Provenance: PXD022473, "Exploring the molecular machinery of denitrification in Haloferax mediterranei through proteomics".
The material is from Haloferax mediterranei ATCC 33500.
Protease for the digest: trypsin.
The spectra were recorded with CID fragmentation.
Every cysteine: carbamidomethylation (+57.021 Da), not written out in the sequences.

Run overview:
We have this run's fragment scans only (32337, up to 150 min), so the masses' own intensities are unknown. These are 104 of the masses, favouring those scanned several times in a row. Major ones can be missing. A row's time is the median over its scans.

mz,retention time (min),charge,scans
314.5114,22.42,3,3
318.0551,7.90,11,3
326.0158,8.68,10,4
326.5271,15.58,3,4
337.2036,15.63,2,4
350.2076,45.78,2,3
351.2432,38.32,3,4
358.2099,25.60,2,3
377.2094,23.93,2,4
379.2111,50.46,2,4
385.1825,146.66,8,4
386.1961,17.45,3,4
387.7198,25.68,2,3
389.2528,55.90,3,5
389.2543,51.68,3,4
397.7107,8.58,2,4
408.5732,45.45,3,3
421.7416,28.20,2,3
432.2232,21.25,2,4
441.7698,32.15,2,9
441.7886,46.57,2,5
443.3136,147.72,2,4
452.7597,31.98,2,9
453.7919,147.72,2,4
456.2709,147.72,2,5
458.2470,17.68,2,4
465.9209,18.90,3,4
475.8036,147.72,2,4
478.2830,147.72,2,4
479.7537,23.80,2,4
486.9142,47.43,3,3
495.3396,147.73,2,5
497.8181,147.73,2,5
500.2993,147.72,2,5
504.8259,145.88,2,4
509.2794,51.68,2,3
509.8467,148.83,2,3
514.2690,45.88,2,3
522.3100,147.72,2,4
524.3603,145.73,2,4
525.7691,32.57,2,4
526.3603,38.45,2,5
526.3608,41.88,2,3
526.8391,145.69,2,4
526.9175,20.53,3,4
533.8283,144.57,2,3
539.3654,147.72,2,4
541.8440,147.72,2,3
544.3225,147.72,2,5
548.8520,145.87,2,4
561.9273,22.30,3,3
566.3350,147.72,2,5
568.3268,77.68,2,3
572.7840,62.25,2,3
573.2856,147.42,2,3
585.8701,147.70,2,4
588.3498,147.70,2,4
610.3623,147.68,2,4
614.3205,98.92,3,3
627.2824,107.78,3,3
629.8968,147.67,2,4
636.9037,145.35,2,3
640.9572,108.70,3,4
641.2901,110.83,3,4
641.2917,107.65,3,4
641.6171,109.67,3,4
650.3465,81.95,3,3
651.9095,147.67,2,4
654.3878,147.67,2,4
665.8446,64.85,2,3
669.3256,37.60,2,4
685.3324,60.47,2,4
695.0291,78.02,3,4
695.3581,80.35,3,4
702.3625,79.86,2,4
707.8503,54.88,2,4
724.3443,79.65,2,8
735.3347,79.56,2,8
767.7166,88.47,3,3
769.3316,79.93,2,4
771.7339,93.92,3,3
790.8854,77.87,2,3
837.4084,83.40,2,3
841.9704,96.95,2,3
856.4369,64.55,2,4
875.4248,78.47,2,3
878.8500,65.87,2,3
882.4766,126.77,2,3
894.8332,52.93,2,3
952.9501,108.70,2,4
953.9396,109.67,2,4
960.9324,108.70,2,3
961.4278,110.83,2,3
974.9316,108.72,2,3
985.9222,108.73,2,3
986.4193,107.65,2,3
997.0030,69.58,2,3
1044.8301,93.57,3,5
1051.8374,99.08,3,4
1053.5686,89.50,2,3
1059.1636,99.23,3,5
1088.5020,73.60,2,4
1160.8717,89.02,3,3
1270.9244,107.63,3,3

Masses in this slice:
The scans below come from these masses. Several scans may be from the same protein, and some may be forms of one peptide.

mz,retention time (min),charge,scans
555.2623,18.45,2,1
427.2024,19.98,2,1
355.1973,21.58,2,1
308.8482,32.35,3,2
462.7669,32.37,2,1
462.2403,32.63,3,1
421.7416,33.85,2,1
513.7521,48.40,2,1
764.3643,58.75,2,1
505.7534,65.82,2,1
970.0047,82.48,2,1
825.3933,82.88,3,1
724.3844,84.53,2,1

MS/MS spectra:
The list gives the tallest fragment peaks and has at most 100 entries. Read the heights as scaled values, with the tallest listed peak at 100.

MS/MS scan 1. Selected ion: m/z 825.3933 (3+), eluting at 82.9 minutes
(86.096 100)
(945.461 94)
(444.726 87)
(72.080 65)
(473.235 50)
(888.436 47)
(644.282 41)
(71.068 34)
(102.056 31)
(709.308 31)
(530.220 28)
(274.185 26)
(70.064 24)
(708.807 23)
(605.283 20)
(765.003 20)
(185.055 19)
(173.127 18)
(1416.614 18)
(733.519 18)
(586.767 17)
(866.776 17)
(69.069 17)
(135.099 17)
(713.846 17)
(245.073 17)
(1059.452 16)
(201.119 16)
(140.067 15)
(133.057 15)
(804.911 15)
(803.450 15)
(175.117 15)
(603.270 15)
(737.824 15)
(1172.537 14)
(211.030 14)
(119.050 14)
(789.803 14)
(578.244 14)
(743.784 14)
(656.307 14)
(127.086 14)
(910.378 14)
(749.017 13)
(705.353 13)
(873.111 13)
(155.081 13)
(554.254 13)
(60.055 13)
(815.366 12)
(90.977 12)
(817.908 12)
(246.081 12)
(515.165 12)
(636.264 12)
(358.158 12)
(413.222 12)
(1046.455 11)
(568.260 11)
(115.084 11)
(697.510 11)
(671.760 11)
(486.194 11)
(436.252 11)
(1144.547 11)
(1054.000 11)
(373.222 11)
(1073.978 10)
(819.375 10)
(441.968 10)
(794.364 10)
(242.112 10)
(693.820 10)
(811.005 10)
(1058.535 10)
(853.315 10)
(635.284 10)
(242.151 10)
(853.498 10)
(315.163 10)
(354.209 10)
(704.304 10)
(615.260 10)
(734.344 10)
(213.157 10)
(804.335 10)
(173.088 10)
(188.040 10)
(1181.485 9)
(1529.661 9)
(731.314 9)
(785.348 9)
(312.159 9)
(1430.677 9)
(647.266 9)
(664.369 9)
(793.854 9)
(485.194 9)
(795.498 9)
Interpretation: VTMEHFENALDEIGPSVTDDVR
Conf.: 90%
Next best: n/a
Protein: AAA family ATPase (spoVK, I3R831)
Fragment ions:
imm P 70.064
imm V 72.080
imm L/I 86.096
imm E 102.056
GP-CO internal 127.086
GP internal 155.081
a2 173.127
y1 175.117
b2 201.119
GPS internal 242.112
DE internal 245.073
y2 274.185
LDE internal 358.158
y8^2+ 444.726
y9^2+ 473.235
b8-NH3^2+ 486.194
b9^2+ 530.220
b10^2+ 586.767
y5 605.283
PSVTDD internal 615.260
b11-H2O^2+ 635.284
b11^2+ 644.282
b12^2+ 708.807
b12^2+ isotope 709.308
b14-NH3^2+ 785.348
b14^2+ 793.854
precursor-H2O^3+ 819.375
y8 888.436
y9 945.461
y10 1058.535
b9 1059.452
b10 1172.537
b12 1416.614
b13 1529.661

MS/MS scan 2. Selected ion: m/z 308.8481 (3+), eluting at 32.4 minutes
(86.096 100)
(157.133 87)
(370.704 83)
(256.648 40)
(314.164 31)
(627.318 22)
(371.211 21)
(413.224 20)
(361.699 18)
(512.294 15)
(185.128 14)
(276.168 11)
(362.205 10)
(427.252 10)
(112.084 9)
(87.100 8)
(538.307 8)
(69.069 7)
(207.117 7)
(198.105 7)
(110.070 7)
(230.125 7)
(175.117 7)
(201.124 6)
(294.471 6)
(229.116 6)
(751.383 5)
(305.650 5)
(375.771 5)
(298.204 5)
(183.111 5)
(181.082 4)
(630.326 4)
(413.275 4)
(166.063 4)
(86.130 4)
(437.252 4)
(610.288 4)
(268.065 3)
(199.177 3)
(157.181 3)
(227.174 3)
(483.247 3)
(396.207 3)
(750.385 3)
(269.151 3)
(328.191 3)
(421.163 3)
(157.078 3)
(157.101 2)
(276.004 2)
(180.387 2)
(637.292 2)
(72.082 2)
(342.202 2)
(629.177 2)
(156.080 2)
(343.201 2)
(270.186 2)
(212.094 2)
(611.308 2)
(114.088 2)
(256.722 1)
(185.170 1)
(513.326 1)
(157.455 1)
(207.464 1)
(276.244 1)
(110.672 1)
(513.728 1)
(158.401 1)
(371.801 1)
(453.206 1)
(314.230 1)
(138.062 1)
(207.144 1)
Interpretation: AILDVHTR
Conf.: 99%
Next best: n/a
Protein: AAA family ATPase (spoVK, I3R831)
Fragment ions:
imm V 72.082
imm L/I 86.096
imm L/I isotope 87.100
imm H 110.070
a2 157.133
y1 175.117
b2 185.128
LD-CO internal 201.124
y3^2+ 207.117
IL internal 227.174
LD internal 229.116
y4^2+ 256.648
y2 276.168
y5-NH3^2+ 305.650
y5^2+ 314.164
ILD internal 342.202
y6-H2O^2+ 361.699
y6^2+ 370.704
y3 413.224
y7^2+ 427.252
DVHT internal 453.206
y4 512.294
y5-NH3 610.288
y5 627.318

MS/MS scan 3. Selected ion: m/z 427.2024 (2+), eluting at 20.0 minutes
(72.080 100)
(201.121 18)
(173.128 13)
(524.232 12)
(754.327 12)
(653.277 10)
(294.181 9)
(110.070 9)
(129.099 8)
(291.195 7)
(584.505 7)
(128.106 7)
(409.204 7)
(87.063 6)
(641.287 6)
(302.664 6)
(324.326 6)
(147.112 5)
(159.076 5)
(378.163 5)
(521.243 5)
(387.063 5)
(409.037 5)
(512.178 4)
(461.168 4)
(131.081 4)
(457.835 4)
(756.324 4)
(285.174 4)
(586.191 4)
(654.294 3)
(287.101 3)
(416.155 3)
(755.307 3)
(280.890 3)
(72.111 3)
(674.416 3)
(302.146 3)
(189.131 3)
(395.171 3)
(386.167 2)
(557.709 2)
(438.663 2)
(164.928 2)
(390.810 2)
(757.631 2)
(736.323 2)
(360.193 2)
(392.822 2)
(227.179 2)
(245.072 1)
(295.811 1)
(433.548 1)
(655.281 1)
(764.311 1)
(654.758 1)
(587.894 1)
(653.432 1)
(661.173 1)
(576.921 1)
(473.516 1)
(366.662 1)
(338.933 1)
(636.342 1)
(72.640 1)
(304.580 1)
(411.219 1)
Interpretation: VTEDDFK
Conf.: 99%
Next best: n/a
Protein: AAA family ATPase (spoVK, I3R831)
Fragment ions:
imm V 72.080
y1 147.112
a2 173.128
b2 201.121
y2 294.181
y3 409.204
y4 524.232
y5 653.277
y6-H2O 736.323
y6 754.327

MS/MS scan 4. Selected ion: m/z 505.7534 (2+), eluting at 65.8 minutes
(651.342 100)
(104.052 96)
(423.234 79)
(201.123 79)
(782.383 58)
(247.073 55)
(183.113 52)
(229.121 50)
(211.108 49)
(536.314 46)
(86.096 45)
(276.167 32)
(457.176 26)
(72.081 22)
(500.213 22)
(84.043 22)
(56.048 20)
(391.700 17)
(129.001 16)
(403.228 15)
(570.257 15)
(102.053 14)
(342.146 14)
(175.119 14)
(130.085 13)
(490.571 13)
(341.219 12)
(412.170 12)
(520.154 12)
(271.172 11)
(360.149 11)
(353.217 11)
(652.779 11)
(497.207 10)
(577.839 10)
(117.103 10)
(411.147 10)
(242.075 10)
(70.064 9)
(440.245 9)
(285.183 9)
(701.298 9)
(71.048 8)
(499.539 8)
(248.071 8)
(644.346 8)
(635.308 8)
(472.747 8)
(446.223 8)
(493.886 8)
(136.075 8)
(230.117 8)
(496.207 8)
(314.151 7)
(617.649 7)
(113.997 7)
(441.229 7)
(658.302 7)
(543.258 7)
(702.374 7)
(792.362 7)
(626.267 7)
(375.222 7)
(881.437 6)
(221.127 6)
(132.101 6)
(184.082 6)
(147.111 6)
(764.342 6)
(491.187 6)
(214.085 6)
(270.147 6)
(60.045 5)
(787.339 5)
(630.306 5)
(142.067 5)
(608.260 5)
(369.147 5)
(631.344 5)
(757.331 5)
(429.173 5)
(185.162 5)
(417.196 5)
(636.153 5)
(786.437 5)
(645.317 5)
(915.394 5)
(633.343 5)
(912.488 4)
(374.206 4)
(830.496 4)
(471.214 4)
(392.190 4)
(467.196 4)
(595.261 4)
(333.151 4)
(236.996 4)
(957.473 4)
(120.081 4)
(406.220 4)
Interpretation: EVMDLFTR
Conf.: 99%
Next best: n/a
Protein: Phosphonate ABC transporter permease (phnD2, I3R6I4)
Fragment ions:
imm V 72.081
imm E-H2O 84.043
imm L/I 86.096
a1 102.053
imm M 104.052
imm F 120.081
y1 175.119
a2 201.123
b2-H2O 211.108
b2 229.121
MD internal 247.073
y2 276.167
b3-H2O 342.146
y6^2+ 391.700
y3 423.234
y7^2+ 441.229
b4-H2O 457.176
y4 536.314
b5-H2O 570.257
y5-H2O 633.343
y5 651.342
y6 782.383

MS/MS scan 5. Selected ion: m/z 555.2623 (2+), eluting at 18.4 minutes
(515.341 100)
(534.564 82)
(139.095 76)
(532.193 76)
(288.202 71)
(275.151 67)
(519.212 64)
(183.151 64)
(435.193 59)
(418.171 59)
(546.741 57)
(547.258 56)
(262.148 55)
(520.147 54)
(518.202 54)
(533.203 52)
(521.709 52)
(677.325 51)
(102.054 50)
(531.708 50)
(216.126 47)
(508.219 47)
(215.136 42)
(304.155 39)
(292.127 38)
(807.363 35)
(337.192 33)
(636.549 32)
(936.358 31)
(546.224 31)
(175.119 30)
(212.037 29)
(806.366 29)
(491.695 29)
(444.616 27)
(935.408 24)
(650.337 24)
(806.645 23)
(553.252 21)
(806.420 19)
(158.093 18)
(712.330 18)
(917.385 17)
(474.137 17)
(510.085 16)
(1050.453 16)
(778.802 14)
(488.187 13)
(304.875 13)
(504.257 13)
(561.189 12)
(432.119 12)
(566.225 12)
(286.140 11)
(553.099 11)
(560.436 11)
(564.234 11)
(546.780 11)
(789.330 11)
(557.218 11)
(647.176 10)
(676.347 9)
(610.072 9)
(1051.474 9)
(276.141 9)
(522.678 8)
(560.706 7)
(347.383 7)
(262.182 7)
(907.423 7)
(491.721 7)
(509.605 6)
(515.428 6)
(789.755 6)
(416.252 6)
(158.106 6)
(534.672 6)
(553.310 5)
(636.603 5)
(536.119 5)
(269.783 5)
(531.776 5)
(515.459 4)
Interpretation: RYDEIEER
Conf.: 95%
Next best: n/a
Protein: AAA family ATPase (spoVK, I3R831)
Fragment ions:
imm E 102.054
y1-NH3 158.093
y1 175.119
b3-NH3 418.171
b3 435.193
b4-H2O 546.224
b4 564.234
b5 677.325
b6-NH3 789.330
b6 806.366
b7-H2O 917.385
b7 935.408

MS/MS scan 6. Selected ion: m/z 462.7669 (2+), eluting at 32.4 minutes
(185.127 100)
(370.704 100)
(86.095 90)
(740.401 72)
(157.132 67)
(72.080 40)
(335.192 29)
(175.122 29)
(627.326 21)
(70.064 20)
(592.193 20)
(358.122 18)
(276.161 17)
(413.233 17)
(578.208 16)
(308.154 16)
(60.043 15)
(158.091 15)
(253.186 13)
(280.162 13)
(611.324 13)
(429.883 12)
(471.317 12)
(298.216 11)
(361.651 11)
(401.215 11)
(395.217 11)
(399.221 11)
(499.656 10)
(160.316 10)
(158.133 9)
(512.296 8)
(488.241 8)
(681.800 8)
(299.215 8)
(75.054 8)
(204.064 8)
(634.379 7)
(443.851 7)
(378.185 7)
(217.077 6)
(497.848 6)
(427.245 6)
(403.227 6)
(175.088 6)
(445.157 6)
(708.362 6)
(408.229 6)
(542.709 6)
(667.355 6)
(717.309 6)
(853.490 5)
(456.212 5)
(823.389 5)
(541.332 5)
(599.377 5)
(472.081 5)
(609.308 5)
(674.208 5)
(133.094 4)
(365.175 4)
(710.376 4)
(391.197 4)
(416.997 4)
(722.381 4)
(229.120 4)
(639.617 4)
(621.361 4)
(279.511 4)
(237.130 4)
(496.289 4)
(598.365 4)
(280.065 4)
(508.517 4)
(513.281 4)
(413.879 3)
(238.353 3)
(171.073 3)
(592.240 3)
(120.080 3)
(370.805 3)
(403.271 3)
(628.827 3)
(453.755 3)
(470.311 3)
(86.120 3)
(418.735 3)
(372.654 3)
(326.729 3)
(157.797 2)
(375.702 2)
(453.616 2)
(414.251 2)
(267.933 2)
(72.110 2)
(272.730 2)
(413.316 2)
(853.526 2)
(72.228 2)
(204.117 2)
Same neutral mass as scan 2, at another charge and at about the same time. Recurring here: that scan's b2, y1, y2, y4, y5, y6^2+ and y7^2+.
Interpretation: AILDVHTR
Conf.: 99%
Next best: n/a
Protein: AAA family ATPase (spoVK, I3R831)
Fragment ions:
imm V 72.080
imm L/I 86.095
a2 157.132
y1-NH3 158.091
y1 175.122
b2 185.127
y2 276.161
b3 298.216
y6^2+ 370.704
y3-H2O 395.217
b4 413.233
y7-NH3^2+ 418.735
y7^2+ 427.245
precursor-H2O^2+ 453.755
y4 512.296
y5-H2O 609.308
y5 627.326
y6-H2O 722.381
y6 740.401
y7 853.490

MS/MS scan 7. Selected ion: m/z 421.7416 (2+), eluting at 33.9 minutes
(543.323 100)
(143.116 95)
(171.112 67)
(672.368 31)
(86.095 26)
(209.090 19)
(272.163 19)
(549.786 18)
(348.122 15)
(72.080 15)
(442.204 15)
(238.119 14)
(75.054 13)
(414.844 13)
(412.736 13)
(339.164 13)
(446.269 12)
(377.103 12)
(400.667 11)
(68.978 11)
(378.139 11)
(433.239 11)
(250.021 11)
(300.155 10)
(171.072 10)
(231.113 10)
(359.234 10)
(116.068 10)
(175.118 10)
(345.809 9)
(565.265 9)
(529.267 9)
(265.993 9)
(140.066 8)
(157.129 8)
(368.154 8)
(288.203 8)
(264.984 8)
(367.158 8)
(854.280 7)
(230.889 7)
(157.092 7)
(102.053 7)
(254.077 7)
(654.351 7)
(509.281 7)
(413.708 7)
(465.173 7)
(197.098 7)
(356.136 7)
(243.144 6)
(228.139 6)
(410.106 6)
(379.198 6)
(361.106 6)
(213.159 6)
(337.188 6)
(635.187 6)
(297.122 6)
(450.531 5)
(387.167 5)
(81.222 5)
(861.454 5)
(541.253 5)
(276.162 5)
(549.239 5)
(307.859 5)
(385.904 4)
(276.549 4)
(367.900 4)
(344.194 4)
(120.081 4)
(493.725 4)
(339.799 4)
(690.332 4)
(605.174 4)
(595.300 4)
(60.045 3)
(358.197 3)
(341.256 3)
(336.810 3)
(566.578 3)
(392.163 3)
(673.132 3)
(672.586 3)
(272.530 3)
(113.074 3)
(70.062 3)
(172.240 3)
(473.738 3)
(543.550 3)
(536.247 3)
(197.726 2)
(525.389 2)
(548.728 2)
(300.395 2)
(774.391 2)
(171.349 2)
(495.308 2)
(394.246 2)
Interpretation: GIEPSALR
Conf.: 99%
Next best: n/a
Protein: AAA family ATPase (spoVK, I3R831)
Fragment ions:
imm S 60.045
imm L/I 86.095
imm E 102.053
a2 143.116
b2 171.112
y1 175.118
y5^2+ 272.163
y2 288.203
b3 300.155
y3 359.234
b4-H2O 379.198
precursor-H2O^2+ 412.736
y4 446.269
y5 543.323
y6-H2O 654.351
y6 672.368

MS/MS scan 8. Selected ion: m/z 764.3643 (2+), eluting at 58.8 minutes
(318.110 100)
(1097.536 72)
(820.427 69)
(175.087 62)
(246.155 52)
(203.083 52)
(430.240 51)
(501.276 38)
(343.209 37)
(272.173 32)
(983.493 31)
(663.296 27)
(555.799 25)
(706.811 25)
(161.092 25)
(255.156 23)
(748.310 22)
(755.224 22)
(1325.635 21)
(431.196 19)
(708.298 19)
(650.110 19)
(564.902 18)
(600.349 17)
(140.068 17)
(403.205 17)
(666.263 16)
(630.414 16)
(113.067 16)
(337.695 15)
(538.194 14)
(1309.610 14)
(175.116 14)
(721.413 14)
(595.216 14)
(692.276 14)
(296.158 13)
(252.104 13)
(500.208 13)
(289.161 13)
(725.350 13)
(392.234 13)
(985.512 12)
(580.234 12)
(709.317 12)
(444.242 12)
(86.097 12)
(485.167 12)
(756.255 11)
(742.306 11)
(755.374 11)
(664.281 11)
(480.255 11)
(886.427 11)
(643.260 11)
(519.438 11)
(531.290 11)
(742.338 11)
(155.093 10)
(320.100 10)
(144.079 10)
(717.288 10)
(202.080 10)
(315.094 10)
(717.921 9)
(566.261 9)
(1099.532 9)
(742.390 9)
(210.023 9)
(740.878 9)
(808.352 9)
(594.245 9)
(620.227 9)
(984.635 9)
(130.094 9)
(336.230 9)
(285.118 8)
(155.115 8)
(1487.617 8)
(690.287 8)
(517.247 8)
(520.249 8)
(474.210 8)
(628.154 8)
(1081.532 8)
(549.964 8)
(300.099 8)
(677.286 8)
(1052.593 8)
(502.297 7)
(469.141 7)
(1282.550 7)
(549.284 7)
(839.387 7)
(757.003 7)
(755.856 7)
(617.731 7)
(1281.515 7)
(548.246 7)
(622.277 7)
Interpretation: AMDINYGYVASAPR
Conf.: 99%
Next best: n/a
Protein: Phosphonate ABC transporter permease (phnD2, I3R6I4)
Fragment ions:
imm L/I 86.097
a2 175.087
y1 175.116
b2 203.083
y2 272.173
b3-H2O 300.099
b3 318.110
y3 343.209
y4 430.240
b4 431.196
y5 501.276
y6 600.349
b6-H2O 690.287
b6 708.298
b7-NH3 748.310
precursor-H2O^2+ 755.374
precursor-NH3^2+ 755.856
y8 820.427
y9 983.493
y10 1097.536
y12 1325.635

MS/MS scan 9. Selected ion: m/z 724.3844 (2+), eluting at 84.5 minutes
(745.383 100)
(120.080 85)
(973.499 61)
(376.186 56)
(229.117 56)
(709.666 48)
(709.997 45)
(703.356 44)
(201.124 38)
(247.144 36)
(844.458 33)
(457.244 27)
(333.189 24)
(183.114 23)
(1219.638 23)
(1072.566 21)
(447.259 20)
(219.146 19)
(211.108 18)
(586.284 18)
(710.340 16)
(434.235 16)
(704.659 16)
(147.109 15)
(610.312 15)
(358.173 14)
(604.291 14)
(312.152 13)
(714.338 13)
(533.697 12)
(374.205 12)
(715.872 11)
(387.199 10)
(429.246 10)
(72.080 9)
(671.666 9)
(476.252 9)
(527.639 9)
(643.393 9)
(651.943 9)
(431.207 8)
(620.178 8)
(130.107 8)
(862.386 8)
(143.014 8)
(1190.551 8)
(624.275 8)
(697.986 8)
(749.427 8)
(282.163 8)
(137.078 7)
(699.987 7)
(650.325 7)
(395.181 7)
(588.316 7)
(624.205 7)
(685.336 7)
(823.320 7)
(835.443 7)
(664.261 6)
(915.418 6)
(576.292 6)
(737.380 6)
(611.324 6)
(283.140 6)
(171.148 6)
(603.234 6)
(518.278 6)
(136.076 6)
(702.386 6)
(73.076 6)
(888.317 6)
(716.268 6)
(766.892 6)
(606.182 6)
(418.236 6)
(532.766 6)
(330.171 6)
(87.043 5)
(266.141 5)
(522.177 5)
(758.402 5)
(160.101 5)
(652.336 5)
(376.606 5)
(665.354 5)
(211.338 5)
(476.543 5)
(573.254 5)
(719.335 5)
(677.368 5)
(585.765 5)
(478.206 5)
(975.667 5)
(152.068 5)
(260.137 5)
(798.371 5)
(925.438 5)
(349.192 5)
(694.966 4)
Interpretation: EVFVEVPDVTWK
Conf.: 90%
Next best: n/a
Protein: AAA family ATPase (spoVK, I3R831)
Fragment ions:
imm V 72.080
imm F 120.080
y1 147.109
a2 201.124
b2-H2O 211.108
VF-CO internal 219.146
b2 229.117
VF internal 247.144
VPD internal 312.152
y2 333.189
b3-H2O 358.173
b3 376.186
VTW internal 387.199
y3 434.235
b4-H2O 457.244
b5-H2O 586.284
b5 604.291
y10^2+ 610.312
b6 703.356
precursor-NH3^2+ 715.872
y6 745.383
y7 844.458
y8 973.499
y9 1072.566
y10 1219.638

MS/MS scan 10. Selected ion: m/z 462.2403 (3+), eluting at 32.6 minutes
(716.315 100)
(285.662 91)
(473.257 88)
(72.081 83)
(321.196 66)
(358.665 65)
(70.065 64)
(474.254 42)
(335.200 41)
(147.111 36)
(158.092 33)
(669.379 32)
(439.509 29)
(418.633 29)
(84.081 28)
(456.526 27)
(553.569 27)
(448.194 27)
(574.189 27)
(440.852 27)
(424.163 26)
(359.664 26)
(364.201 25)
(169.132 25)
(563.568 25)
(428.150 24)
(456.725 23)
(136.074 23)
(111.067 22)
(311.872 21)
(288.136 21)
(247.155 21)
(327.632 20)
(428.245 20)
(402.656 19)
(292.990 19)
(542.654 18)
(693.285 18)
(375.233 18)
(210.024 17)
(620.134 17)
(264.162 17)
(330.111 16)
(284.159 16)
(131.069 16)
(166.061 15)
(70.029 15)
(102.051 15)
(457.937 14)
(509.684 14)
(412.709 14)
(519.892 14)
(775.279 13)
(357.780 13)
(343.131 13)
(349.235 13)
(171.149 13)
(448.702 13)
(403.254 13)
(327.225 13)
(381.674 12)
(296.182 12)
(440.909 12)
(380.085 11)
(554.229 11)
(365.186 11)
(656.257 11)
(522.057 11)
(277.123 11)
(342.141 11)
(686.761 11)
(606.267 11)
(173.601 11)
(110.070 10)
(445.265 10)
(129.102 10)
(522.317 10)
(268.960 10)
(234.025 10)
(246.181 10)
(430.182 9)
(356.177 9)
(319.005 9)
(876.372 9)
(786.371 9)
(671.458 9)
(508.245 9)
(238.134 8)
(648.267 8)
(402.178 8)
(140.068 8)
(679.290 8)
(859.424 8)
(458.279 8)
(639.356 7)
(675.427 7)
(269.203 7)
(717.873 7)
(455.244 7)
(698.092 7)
Interpretation: HVHVPVPDEEAR
Conf.: 50%
Next best: n/a
Protein: AAA family ATPase (spoVK, I3R831), if the peptide is right
Fragment ions:
imm P 70.065
imm V 72.081
imm H 110.070
y1-NH3 158.092
b5^2+ 285.662
b6^2+ 335.200
b3-H2O 356.177
y6^2+ 358.665
a4 445.265
b4-H2O 455.244
y8^2+ 456.725
b4 473.257
b6 669.379
y6 716.315

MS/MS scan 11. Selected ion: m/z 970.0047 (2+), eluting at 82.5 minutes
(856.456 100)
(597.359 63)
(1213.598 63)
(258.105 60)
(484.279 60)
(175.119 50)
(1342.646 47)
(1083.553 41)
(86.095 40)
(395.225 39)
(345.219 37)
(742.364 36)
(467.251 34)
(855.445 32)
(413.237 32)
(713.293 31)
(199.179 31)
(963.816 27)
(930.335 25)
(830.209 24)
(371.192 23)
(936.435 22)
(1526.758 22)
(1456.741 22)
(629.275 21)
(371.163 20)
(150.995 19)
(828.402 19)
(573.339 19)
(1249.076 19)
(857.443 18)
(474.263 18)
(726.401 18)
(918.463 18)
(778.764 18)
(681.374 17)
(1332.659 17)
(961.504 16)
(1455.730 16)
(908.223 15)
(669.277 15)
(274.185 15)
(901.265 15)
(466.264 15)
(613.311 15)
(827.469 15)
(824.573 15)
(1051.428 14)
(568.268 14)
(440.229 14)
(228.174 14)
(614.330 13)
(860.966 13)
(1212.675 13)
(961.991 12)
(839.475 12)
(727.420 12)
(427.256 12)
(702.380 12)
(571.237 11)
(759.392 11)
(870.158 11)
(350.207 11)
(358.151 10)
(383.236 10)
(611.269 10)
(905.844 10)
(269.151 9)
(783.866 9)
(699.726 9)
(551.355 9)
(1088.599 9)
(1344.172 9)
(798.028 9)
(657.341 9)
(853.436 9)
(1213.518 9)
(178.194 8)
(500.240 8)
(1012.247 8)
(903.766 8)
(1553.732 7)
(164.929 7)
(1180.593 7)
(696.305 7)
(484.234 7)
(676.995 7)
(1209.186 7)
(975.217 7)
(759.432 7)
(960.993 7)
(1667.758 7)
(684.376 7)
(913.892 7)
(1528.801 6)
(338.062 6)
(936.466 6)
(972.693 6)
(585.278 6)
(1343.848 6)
Interpretation: LLGEAIEEIDPGEVEAVR
Conf.: 99%
Next best: n/a
Protein: Phosphonate ABC transporter permease (phnD2, I3R6I4)
Fragment ions:
imm L/I 86.095
y1 175.119
a2 199.179
GEA internal 258.105
y2 274.185
y3 345.219
LGEA internal 371.192
b4-H2O 395.225
b4 413.237
b5-H2O 466.264
y4 474.263
b5 484.279
y5 573.339
b6 597.359
y6-H2O 684.376
y6 702.380
b7 726.401
y7-NH3 742.364
y7 759.392
y15^2+ 828.402
b8 855.445
y8 856.456
precursor-H2O^2+ 960.993
precursor-NH3^2+ 961.504
b10 1083.553
b11 1180.593
y11 1213.598
y12 1342.646
y13 1455.730
y13 isotope 1456.741
y14 1526.758

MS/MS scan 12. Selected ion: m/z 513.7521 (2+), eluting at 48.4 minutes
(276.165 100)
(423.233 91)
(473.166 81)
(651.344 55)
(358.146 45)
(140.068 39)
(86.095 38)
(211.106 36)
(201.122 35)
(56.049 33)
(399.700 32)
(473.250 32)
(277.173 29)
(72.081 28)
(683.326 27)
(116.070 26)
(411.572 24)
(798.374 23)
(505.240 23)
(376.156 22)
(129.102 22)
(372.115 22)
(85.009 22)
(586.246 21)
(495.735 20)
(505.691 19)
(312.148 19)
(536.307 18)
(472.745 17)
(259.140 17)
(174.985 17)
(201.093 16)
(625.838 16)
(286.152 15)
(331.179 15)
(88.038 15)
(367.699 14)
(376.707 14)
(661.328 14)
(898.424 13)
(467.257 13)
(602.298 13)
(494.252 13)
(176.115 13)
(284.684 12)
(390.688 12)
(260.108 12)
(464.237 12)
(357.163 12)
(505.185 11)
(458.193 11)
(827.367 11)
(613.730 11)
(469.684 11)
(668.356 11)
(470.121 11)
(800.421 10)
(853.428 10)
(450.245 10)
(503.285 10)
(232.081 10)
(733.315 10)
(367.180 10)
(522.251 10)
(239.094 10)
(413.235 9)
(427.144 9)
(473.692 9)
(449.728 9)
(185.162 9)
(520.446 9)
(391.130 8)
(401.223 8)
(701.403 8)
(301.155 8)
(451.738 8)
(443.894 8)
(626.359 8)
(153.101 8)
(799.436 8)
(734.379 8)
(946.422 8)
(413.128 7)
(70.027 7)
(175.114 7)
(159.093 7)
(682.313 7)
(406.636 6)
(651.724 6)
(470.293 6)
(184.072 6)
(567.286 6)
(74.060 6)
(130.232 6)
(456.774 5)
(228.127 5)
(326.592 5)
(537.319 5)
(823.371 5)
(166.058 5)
Compared with scan 4, this peptide measures about 16.00 Da heavier. The peaks in common include that scan's y2, y3 and y5. Moved by the same mass, divided by the ion's charge: scan 4's y6 to 798.374, y6^2+ to 399.700.
Interpretation: EVM[Oxidation]DLFTR
Conf.: 90%
Next best: n/a
Protein: Phosphonate ABC transporter permease (phnD2, I3R6I4)
Fragment ions:
imm V 72.081
imm T 74.060
imm L/I 86.095
imm D 88.038
a2 201.122
b2-H2O 211.106
y2-NH3 259.140
y2 276.165
b3-H2O 358.146
b3 376.156
y6-H2O^2+ 390.688
y6^2+ 399.700
y3 423.233
b4-H2O 473.166
precursor-NH3^2+ 505.240
b5-H2O 586.246
y5 651.344
b6-H2O 733.315
y6-CH4SO 734.379
y6 798.374

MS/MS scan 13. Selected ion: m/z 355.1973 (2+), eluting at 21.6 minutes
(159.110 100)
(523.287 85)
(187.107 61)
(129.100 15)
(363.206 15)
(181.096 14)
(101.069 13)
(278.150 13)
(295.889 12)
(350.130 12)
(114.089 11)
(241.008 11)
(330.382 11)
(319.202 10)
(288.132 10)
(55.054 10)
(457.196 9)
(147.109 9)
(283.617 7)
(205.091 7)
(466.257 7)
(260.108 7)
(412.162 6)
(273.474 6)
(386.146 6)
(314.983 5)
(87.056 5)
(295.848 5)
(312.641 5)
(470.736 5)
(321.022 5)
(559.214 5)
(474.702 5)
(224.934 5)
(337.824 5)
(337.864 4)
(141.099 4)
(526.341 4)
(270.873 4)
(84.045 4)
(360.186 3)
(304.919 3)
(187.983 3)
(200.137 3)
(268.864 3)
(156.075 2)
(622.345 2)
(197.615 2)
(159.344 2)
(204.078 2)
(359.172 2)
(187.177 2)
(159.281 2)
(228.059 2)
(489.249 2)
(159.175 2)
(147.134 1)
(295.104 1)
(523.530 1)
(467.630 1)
Interpretation: SVGFTAK
Conf.: 95%
Next best: n/a
Protein: Phosphonate ABC transporter permease (phnD2, I3R6I4)
Fragment ions:
a2 159.110
b2 187.107
y2-H2O 200.137
y3 319.202
y4 466.257
y5 523.287
y6 622.345

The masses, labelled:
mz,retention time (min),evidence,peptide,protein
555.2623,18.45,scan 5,RYDEIEER,spoVK
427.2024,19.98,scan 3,VTEDDFK,spoVK
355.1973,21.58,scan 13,SVGFTAK,phnD2
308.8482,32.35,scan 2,AILDVHTR,spoVK
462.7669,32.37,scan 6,AILDVHTR,spoVK
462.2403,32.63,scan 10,HVHVPVPDEEAR (uncertain),"spoVK, if the peptide is right"
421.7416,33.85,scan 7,GIEPSALR,spoVK
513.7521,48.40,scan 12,EVM[Oxidation]DLFTR,phnD2
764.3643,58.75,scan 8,AMDINYGYVASAPR,phnD2
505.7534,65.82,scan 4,EVMDLFTR,phnD2
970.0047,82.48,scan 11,LLGEAIEEIDPGEVEAVR,phnD2
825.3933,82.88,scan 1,VTMEHFENALDEIGPSVTDDVR,spoVK
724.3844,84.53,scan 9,EVFVEVPDVTWK,spoVK

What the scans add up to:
- Scans 1, 2, 3, 5, 6, 7 and 9: 6 peptides of AAA family ATPase (spoVK, I3R831). These scans cover residues 433-439, 444-463, 640-647, 705-726 and 728-735 of its 754 residues. Scan 10 may belong here too.
- Scans 4, 8, 11, 12 and 13: 4 peptides of Phosphonate ABC transporter permease (phnD2, I3R6I4). These scans cover residues 40-61 and 154-178 of its 268 residues.